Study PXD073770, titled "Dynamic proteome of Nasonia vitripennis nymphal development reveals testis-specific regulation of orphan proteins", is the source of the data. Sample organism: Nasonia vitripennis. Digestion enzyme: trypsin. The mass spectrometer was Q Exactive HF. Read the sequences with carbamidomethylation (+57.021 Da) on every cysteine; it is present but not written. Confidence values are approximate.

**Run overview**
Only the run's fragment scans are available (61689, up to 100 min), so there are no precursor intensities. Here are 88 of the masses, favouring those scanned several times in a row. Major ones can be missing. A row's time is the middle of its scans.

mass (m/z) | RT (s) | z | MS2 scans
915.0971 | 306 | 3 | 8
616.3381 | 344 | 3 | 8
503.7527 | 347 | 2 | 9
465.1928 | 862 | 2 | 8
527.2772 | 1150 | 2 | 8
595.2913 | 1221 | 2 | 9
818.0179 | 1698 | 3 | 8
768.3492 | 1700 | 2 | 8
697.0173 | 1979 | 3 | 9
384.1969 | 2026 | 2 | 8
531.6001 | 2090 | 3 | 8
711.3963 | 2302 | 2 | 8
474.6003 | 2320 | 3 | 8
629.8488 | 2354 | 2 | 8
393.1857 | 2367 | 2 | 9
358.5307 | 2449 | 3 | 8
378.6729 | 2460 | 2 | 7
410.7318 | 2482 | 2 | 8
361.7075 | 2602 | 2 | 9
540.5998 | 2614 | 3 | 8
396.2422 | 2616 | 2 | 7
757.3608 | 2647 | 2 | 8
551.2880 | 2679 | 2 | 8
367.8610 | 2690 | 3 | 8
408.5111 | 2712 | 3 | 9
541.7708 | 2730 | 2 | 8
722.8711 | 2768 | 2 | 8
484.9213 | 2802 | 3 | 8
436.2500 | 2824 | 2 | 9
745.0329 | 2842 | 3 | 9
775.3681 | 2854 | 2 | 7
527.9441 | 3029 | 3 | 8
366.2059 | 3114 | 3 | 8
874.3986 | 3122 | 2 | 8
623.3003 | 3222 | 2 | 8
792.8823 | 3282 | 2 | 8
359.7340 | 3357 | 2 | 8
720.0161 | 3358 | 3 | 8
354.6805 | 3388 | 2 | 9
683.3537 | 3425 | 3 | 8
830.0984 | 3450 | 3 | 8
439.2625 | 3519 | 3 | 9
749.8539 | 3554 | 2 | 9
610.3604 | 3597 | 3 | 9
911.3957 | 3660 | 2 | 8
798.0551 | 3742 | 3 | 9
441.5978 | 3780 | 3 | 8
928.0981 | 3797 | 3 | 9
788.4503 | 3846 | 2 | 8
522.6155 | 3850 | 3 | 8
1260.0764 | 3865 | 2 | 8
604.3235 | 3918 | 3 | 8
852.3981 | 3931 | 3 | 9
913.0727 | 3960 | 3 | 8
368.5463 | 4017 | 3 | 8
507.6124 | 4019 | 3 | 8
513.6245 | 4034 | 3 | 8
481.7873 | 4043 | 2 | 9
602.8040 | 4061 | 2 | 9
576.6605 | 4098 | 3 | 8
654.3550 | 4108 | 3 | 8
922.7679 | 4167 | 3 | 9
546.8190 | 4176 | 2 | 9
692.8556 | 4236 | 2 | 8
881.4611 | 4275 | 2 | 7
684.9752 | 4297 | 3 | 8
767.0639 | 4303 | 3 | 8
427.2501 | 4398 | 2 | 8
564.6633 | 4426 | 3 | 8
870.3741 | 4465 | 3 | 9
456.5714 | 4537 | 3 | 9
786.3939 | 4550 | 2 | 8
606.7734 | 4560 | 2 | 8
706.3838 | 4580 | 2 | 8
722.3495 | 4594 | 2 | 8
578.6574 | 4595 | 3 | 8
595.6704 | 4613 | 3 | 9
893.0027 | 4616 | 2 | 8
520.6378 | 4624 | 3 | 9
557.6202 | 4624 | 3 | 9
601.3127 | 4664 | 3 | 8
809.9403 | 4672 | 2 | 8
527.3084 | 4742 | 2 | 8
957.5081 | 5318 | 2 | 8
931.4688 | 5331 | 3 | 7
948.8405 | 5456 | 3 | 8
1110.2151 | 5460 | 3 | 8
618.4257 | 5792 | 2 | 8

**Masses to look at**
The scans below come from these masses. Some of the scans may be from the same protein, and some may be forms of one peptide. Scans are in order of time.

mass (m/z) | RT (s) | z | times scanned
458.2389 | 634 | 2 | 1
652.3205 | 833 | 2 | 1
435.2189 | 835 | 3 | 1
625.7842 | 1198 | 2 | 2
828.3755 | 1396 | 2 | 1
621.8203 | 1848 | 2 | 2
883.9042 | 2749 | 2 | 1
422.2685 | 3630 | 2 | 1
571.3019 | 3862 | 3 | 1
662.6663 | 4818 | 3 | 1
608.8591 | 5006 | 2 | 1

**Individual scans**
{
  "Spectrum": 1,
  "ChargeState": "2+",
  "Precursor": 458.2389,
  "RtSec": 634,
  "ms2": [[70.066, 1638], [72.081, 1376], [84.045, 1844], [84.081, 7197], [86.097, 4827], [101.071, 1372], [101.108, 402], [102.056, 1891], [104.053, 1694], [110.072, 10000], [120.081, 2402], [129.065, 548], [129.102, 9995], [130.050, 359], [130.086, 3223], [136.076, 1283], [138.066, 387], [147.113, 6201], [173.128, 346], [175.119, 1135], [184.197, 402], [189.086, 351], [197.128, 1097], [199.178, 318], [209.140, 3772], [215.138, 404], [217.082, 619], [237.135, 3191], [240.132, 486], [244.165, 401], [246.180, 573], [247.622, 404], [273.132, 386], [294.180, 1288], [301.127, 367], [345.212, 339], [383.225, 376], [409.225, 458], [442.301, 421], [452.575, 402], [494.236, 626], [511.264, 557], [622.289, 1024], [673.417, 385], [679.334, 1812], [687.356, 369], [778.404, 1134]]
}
Matched peaks:
- 147.113: y(1) +K
- 294.180: y(2) +F
- 679.334: y(5) +EQQ
- 778.404: y(6) +V
- 237.135: b(2) +HV
- 494.236: b(4) +EQ
- 247.622: b(4)^2
- 622.289: b(5) +Q
- 129.102: y(1)-H2O
- 130.086: y(1)-NH3
- 209.140: a(2)
- 72.081: Imm-V
- 84.045: Imm-E-H2O
- 84.081: Imm-K-NH3
- 101.071: Imm-Q
- 101.108: Imm-K
- 102.056: Imm-E
- 110.072: Imm-H
- 120.081: Imm-F
Best hit: HVEQQFK
Est. probability: 99%
Could also be: n/a

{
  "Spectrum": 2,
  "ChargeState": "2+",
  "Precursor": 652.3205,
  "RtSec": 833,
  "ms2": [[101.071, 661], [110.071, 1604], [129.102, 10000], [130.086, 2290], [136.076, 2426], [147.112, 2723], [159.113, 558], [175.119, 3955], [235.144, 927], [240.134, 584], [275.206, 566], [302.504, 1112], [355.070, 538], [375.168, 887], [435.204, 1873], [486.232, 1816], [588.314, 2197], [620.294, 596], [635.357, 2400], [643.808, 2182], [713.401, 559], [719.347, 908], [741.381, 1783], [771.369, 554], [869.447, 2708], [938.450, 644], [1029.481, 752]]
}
Matched peaks:
- 147.112: y(1) +K
- 435.204: y(3) +CQ
- 719.347: y(6) +GVQ
- 486.232: b(4)
- 741.381: b(7) +VGV
- 869.447: b(8) +Q
- 1029.481: b(9) +C
- 129.102: y(1)-H2O
- 130.086: y(1)-NH3
- 643.808: precursor-NH3^2
- 101.071: Imm-Q
Best hit: VRDDVGVQCQK
Est. probability: 90%
Could also be: n/a

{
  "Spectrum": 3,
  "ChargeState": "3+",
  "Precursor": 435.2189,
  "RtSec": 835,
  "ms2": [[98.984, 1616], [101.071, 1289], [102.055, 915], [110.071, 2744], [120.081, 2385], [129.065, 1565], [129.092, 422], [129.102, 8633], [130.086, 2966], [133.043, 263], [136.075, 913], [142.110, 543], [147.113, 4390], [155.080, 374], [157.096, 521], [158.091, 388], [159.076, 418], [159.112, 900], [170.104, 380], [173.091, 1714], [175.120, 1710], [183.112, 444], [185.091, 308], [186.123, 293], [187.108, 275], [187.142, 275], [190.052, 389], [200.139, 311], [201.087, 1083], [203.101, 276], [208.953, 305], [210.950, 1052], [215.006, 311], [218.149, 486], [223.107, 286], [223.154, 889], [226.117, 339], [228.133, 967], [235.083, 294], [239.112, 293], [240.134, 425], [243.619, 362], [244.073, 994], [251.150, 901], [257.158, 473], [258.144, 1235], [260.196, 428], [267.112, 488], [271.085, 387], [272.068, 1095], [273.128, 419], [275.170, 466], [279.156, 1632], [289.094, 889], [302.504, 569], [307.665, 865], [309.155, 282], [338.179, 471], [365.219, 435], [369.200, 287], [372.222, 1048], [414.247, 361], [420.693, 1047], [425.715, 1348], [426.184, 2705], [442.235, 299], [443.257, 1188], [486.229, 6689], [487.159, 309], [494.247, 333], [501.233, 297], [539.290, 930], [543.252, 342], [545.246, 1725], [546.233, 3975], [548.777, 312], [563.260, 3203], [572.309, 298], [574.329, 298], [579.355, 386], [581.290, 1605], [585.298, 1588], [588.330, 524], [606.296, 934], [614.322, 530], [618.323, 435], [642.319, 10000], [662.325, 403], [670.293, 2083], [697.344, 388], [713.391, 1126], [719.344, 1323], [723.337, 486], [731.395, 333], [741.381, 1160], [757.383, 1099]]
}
The same neutral mass as scan 2, in a different charge state and at about the same time. Shared peaks include that scan's b(4), b(7), y(1) and y(6).
Matched peaks:
- 147.113: y(1) +K
- 275.170: y(2) +Q
- 563.260: y(4) +QC
- 662.325: y(5) +V
- 719.344: y(6) +G
- 486.229: b(4)
- 243.619: b(4)^2
- 585.298: b(5) +V
- 642.319: b(6) +G
- 741.381: b(7) +V
- 129.102: y(1)-H2O
- 130.086: y(1)-NH3
- 257.158: y(2)-H2O
- 258.144: y(2)-NH3
- 545.246: y(4)-H2O
- 546.233: y(4)-NH3
- 120.081: b(2)-NH3^2
- 614.322: a(6)
- 713.391: a(7)
- 101.071: Imm-Q
- 133.043: Imm-C(cam)
Best hit: VRDDVGVQCQK
Est. probability: 99%
Could also be: n/a

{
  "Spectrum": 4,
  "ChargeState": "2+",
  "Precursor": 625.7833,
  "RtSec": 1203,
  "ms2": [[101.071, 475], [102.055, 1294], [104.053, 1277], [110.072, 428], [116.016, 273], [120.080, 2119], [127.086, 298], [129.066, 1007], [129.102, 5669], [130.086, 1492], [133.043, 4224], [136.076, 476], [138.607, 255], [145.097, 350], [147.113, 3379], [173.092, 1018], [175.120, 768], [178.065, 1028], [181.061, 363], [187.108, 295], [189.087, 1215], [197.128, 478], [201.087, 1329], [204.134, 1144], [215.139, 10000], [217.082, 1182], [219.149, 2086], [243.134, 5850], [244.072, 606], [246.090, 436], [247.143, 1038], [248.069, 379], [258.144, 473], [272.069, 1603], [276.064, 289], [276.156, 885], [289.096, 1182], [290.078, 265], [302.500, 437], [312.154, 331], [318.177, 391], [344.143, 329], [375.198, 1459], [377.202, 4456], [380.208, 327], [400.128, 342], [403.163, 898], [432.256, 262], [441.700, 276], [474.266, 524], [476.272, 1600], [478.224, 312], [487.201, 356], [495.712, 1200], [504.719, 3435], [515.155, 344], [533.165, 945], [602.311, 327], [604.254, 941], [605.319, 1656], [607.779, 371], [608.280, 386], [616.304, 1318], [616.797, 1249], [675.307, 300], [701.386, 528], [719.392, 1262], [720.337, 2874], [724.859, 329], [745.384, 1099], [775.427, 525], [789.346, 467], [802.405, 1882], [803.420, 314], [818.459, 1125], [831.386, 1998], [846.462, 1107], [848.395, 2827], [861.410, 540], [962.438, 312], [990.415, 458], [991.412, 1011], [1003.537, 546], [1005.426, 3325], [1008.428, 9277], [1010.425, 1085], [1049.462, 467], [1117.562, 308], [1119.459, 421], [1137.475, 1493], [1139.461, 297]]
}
Matched peaks:
- 147.113: y(1) +K
- 276.156: y(2) +E
- 377.202: y(3) +T
- 476.272: y(4) +V
- 605.319: y(5) +E
- 720.337: y(6) +D
- 848.395: y(7) +Q
- 1008.428: y(8) +C
- 504.719: y(8)^2
- 1137.475: y(9) +E
- 243.134: b(2) +LE
- 403.163: b(3) +C
- 129.102: y(1)-H2O
- 130.086: y(1)-NH3
- 258.144: y(2)-H2O
- 990.415: y(8)-H2O
- 991.412: y(8)-NH3
- 495.712: y(8)-H2O^2
- 1119.459: y(9)-H2O
- 215.139: a(2)
- 272.069: int EC-H2O
- 289.096: int CQ
- 290.078: int EC
- 344.143: int DEV
- 533.165: int ECQD
- 101.071: Imm-Q
- 102.055: Imm-E
- 133.043: Imm-C(cam)
Best hit: LECQDEVTEK
Est. probability: 99%
Could also be: n/a

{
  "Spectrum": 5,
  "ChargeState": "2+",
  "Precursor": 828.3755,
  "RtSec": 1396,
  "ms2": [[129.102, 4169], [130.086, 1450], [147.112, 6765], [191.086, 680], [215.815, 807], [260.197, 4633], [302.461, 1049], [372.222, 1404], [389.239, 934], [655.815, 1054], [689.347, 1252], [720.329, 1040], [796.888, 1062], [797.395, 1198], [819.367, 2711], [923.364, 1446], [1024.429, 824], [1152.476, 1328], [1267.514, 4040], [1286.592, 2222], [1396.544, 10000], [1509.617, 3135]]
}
Matched peaks:
- 147.112: y(1) +K
- 260.197: y(2) +I
- 389.239: y(3) +E
- 655.815: y(10)^2
- 720.329: y(11)^2 +E
- 923.364: b(7)
- 1024.429: b(8) +T
- 1152.476: b(9) +Q
- 1267.514: b(10) +D
- 1396.544: b(11) +E
- 1509.617: b(12) +I
- 129.102: y(1)-H2O
- 130.086: y(1)-NH3
- 819.367: precursor-H2O^2
Best hit: SEEERYETQDEIK
Est. probability: 98%
Could also be: n/a

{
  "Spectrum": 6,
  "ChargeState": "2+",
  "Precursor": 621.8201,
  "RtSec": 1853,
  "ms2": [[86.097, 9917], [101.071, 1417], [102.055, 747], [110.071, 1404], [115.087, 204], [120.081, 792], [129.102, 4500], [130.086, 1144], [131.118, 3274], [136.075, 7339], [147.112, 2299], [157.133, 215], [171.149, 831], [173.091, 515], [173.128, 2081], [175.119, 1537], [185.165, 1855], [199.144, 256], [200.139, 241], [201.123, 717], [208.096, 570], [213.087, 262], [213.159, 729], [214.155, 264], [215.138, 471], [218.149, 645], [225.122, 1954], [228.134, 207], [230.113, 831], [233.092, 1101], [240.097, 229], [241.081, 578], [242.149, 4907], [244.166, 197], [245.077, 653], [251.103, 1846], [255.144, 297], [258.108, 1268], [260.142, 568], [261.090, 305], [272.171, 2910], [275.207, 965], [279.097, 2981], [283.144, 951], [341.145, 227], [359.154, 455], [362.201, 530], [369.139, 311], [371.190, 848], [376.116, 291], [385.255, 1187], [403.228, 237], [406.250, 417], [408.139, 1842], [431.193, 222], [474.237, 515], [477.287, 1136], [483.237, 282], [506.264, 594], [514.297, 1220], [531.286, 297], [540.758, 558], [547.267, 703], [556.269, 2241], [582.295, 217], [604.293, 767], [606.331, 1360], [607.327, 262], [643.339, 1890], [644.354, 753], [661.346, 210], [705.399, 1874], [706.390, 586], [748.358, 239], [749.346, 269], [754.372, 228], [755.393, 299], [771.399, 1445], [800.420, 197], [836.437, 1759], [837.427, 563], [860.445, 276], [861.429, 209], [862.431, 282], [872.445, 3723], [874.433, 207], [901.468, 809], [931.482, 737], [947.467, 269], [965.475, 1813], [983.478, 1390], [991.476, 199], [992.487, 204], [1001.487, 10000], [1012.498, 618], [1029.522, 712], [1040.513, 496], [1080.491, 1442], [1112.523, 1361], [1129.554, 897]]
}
Matched peaks:
- 175.119: y(1) +R
- 272.171: y(2) +P
- 385.255: y(3) +L
- 514.297: y(4) +E
- 643.339: y(5) +E
- 771.399: y(6) +Q
- 872.445: y(7) +T
- 1001.487: y(8) +E
- 1129.554: y(9) +Q
- 242.149: b(2) +IQ
- 371.190: b(3) +E
- 255.144: y(2)-NH3
- 754.372: y(6)-NH3
- 983.478: y(8)-H2O
- 1112.523: y(9)-NH3
- 556.269: y(9)-H2O^2
- 225.122: b(2)-NH3
- 214.155: a(2)
- 230.113: int TQ
- 240.097: int QE-H2O
- 258.108: int QE
- 341.145: int QET-H2O
- 359.154: int QET
- 86.097: Imm-L/I
- 101.071: Imm-Q
- 102.055: Imm-E
Best hit: IQETQEELPR
Est. probability: 99%
Could also be: n/a
Apparently also in the isolation window: YDEMVEAMKK/2 at m/z 622.29, with y(1) 147.112, y(2) 275.207, b(2) 279.097, y(3) 406.250, b(3) 408.139, y(4) 477.287, y(5) 606.331, y(6) 705.399, y(7) 836.437, y(8) 965.475

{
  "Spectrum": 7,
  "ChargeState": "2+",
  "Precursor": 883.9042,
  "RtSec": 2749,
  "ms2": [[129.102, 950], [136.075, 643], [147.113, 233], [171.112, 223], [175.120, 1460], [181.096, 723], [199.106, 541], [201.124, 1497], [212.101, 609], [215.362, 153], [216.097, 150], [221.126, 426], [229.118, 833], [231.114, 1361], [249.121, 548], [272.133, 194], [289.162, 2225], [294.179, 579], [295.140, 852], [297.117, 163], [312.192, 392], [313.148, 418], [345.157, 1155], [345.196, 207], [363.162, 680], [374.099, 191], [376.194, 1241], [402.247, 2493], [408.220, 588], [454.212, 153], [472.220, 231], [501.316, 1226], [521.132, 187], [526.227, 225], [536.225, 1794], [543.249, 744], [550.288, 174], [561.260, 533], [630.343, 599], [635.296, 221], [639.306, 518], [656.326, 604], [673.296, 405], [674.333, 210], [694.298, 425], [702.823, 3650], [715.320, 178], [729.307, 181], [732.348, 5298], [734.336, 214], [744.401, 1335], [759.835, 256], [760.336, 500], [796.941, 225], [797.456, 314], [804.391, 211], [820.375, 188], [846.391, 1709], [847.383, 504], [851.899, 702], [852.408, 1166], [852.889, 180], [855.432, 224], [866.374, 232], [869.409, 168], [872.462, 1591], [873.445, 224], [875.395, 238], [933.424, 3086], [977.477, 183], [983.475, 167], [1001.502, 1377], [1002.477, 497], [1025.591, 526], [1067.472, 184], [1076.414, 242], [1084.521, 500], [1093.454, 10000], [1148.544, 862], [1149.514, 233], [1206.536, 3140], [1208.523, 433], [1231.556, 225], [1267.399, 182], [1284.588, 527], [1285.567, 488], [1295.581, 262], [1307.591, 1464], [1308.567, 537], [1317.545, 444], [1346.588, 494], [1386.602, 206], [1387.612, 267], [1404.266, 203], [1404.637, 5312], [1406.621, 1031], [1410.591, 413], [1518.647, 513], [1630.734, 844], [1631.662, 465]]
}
Matched peaks:
- 175.120: y(1) +R
- 289.162: y(2) +N
- 376.194: y(3) +S
- 536.225: y(4) +C
- 635.296: y(5) +V
- 732.348: y(6) +P
- 846.391: y(7) +N
- 933.424: y(8) +S
- 1093.454: y(9) +C
- 1206.536: y(10) +I
- 1307.591: y(11) +T
- 1404.637: y(12) +P
- 702.823: y(12)^2
- 249.121: b(2) +FT
- 363.162: b(3) +N
- 272.133: y(2)-NH3
- 715.320: y(6)-NH3
- 1387.612: y(12)-NH3
- 231.114: b(2)-H2O
- 345.157: b(3)-H2O
- 221.126: a(2)
- 875.395: precursor-NH3^2
- 171.112: int PT-CO
- 181.096: int PT-H2O
- 199.106: int PT
- 212.101: int NP
- 216.097: int TN
- 295.140: int TNP-H2O
- 312.192: int PTI
- 313.148: int TNP
- 472.220: int PTIC
- 673.296: int PTICSN
Best hit: FTNPTICSNPVCSNR
Est. probability: 99%
Could also be: n/a
Apparently also in the isolation window: DLEDM(+15.99)M(+15.99)EQNEVLNR/2 at m/z 884.38, with b(2) 229.118, y(3) 402.247, y(4) 501.316, y(6) 744.401, y(7) 872.462, y(8) 1001.502, y(9) 1148.544, y(10) 1295.581

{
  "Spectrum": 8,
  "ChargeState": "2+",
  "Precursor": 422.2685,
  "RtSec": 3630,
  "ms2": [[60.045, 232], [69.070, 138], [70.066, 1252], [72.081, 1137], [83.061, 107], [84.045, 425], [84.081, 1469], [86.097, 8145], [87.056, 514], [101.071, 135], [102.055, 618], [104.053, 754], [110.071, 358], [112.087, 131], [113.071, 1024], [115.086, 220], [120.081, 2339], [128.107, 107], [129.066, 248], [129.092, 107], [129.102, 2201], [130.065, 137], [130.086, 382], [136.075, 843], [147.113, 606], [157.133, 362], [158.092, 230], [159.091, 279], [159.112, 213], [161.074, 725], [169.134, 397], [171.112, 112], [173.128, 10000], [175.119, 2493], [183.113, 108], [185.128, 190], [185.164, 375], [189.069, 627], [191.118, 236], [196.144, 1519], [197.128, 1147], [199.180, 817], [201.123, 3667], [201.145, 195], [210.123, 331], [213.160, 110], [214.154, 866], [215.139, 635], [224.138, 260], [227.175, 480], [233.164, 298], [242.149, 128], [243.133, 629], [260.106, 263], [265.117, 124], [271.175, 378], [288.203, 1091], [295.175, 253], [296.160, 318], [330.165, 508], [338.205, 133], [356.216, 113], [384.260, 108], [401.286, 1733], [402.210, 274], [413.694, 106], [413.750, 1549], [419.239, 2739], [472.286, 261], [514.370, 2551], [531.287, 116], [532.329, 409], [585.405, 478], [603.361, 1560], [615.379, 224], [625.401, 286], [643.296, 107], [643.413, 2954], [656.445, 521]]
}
Matched peaks:
- 175.119: y(1) +R
- 288.203: y(2) +L
- 401.286: y(3) +I
- 514.370: y(4) +I
- 643.413: y(5) +E
- 201.123: b(2) +SL
- 330.165: b(3) +E
- 158.092: y(1)-NH3
- 271.175: y(2)-NH3
- 384.260: y(3)-NH3
- 625.401: y(5)-H2O
- 183.113: b(2)-H2O
- 60.045: a(1)
- 173.128: a(2)
- 413.750: precursor-NH3^2
- 199.180: int II-CO
- 215.139: int LE-CO
- 227.175: int II
- 243.133: int LE
- 338.205: int LEI-H2O
- 356.216: int LEI
- 84.045: Imm-E-H2O
- 86.097: Imm-L/I
- 102.055: Imm-E
- 112.087: Imm-R-NH3
Best hit: SLEIILR
Est. probability: 99%
Could also be: n/a

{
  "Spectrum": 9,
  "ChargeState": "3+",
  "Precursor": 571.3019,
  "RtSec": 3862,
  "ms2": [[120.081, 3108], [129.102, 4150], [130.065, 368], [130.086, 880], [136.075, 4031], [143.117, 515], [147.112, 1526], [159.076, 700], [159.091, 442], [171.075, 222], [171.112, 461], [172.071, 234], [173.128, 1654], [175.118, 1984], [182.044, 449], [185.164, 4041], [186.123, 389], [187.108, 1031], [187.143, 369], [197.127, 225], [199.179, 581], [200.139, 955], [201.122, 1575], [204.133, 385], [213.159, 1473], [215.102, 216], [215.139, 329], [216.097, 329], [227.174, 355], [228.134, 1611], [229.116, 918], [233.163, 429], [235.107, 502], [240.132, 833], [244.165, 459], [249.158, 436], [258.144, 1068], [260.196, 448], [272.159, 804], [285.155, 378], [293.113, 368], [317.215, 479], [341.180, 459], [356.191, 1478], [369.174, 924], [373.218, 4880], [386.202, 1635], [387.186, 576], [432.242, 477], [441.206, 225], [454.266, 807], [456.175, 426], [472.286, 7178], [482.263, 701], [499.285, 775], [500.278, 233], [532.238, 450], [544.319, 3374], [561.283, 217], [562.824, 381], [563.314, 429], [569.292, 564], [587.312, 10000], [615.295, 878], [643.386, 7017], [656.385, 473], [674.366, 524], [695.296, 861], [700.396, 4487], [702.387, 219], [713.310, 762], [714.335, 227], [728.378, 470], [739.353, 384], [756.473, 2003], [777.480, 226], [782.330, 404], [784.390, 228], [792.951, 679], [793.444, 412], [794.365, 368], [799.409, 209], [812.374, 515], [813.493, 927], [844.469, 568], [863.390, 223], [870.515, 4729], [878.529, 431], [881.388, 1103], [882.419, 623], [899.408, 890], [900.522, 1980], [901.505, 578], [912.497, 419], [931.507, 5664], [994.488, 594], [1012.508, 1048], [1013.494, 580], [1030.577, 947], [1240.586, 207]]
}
Matched peaks:
- 175.118: y(1) +R
- 373.218: y(3) +PT
- 472.286: y(4) +V
- 587.312: y(5) +D
- 700.396: y(6) +I
- 258.144: b(2) +EK
- 387.186: b(3) +E
- 713.310: b(5) +YY
- 812.374: b(6) +V
- 899.408: b(7) +S
- 356.191: y(3)-NH3
- 228.134: y(4)-NH3^2
- 285.155: y(5)-H2O^2
- 240.132: b(2)-H2O
- 369.174: b(3)-H2O
- 532.238: b(4)-H2O
- 695.296: b(5)-H2O
- 794.365: b(6)-H2O
- 441.206: b(7)-H2O^2
- 994.488: b(8)-H2O
- 173.128: int SL-CO
- 187.108: int VS
- 197.127: int VP
- 199.179: int LI-CO
- 201.122: int SL
- 215.102: int DV
- 227.174: int LI
- 229.116: int ID
- 293.113: int EY
- 456.175: int EYY
- 136.075: Imm-Y
Best hit: EKEYYVSLIDVPTR
Est. probability: 99%
Could also be: n/a
Apparently also in the isolation window: TGINIVANALR/2 at m/z 571.34, with b(2) 159.076, b(3) 272.159, b(4) 386.202, b(5) 499.285, y(5) 544.319, y(6) 643.386, y(7) 756.473, y(8) 870.515

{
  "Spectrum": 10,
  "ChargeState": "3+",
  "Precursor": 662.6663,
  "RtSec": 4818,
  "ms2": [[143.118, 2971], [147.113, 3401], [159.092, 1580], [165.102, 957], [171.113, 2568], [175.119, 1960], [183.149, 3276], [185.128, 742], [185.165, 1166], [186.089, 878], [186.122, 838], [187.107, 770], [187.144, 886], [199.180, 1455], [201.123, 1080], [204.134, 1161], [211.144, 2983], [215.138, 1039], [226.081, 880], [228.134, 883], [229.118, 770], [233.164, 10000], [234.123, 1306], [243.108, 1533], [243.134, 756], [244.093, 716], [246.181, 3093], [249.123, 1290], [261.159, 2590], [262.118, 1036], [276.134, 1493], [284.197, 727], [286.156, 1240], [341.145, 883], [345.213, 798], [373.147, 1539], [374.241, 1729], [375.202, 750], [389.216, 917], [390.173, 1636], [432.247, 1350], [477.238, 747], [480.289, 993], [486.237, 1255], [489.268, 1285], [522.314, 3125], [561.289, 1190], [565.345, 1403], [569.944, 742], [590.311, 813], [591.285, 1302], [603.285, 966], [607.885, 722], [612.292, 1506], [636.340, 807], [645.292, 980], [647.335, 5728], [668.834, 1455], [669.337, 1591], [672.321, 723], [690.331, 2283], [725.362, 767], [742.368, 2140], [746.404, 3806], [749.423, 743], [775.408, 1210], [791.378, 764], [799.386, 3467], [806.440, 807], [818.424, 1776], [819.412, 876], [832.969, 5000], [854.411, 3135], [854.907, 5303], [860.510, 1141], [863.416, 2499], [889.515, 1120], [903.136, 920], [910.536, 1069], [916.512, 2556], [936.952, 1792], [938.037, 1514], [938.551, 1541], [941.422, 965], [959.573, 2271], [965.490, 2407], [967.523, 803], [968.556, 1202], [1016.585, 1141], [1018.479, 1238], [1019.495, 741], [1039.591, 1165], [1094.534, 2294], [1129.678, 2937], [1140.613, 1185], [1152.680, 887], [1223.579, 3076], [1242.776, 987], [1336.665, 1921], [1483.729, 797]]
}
Matched peaks:
- 147.113: y(1) +K
- 246.181: y(2) +V
- 432.247: y(4) +GE
- 561.289: y(5) +E
- 690.331: y(6) +E
- 818.424: y(7) +K
- 965.490: y(8) +F
- 1094.534: y(9) +E
- 1223.579: y(10) +E
- 612.292: y(10)^2
- 1336.665: y(11) +L
- 668.834: y(11)^2
- 1483.729: y(12) +F
- 742.368: y(12)^2
- 799.386: y(13)^2 +N
- 863.416: y(14)^2 +Q
- 936.952: y(15)^2 +F
- 261.159: b(2) +LF
- 389.216: b(3) +Q
- 672.321: y(6)-H2O
- 603.285: y(10)-H2O^2
- 854.411: y(14)-H2O^2
- 854.907: y(14)-NH3^2
- 486.237: b(4)-NH3
- 233.164: a(2)
- 375.202: int NFL
- 669.337: y(11)^2 13C
Best hit: LFQNFLEEFKEEGEVK
Est. probability: 99%
Could also be: n/a
Apparently also in the isolation window: VWLDPNEINEIANTNSR/3 at m/z 662.33, with y(1) 175.119, b(2) 286.156, y(4) 477.238, y(5) 591.285, b(6) 725.362, y(7) 775.408

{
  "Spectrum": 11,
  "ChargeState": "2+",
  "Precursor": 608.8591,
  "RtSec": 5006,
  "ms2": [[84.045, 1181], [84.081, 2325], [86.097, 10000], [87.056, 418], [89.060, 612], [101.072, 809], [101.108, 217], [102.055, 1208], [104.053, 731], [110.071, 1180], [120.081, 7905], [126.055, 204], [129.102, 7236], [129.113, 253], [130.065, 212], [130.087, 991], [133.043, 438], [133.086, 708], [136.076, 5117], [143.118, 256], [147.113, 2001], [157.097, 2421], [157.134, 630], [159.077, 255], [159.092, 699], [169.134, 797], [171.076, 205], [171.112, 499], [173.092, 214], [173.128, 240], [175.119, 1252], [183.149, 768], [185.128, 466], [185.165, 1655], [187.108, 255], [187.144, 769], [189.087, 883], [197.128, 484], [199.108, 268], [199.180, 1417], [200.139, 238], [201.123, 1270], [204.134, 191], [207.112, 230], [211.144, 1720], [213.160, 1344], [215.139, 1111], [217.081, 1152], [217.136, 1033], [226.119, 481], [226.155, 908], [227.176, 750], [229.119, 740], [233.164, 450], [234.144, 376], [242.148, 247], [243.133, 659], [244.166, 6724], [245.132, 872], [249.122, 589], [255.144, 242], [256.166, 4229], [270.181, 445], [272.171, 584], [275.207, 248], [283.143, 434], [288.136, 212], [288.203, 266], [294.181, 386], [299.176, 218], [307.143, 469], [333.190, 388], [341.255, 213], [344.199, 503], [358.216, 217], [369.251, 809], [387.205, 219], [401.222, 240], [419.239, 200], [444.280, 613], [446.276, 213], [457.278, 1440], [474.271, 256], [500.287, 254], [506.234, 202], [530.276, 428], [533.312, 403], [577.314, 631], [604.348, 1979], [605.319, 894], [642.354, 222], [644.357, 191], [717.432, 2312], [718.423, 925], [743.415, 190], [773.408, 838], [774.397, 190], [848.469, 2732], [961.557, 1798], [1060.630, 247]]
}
Matched peaks:
- 147.113: y(1) +K
- 244.166: y(2) +P
- 457.278: y(5) +GGV
- 604.348: y(6) +F
- 717.432: y(7) +L
- 848.469: y(8) +M
- 961.557: y(9) +L
- 1060.630: y(10) +V
- 157.097: b(2) +GV
- 256.166: b(3) +V
- 369.251: b(4) +L
- 500.287: b(5) +M
- 130.087: y(1)-NH3
- 226.155: y(2)-H2O
- 129.102: a(2)
- 341.255: a(4)
- 169.134: int VP-CO
- 185.165: int VL-CO
- 197.128: int VP
- 213.160: int VL
- 217.136: int LM-CO
- 245.132: int LM
- 344.199: int VLM
- 358.216: int LML
- 84.081: Imm-K-NH3
- 86.097: Imm-L/I
- 101.108: Imm-K
- 104.053: Imm-M
- 120.081: Imm-F
Best hit: GVVLMLFGGVPK
Est. probability: 99%
Could also be: n/a

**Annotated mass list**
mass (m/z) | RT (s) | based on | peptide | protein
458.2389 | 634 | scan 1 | HVEQQFK | DNA replication licensing factor MCM6 (A0A7M7GD68)
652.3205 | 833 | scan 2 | VRDDVGVQCQK | DNA replication licensing factor MCM6 (A0A7M7GD68)
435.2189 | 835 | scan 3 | VRDDVGVQCQK | DNA replication licensing factor MCM6 (A0A7M7GD68)
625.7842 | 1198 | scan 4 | LECQDEVTEK | DNA replication licensing factor MCM6 (A0A7M7GD68)
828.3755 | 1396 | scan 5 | SEEERYETQDEIK | DNA replication licensing factor MCM6 (A0A7M7GD68)
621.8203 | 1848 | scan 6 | IQETQEELPR | DNA replication licensing factor MCM6 (A0A7M7GD68)
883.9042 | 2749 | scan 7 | FTNPTICSNPVCSNR | DNA replication licensing factor MCM6 (A0A7M7GD68)
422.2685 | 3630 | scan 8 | SLEIILR | DNA replication licensing factor MCM6 (A0A7M7GD68)
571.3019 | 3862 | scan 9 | EKEYYVSLIDVPTR | DNA replication licensing factor MCM6 (A0A7M7GD68)
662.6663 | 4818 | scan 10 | LFQNFLEEFKEEGEVK | DNA replication licensing factor MCM6 (A0A7M7GD68)
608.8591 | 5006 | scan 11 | GVVLMLFGGVPK | DNA replication licensing factor MCM6 (A0A7M7GD68)

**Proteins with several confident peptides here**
- Scans 1, 2, 3, 4, 5, 6, 7, 8, 9, 10 and 11: 10 peptides of DNA replication licensing factor MCM6 (A0A7M7GD68). These scans cover residues 13-39, 101-114, 161-182, 202-211, 217-223, 359-370, 626-635 and 732-744 of its 820 residues.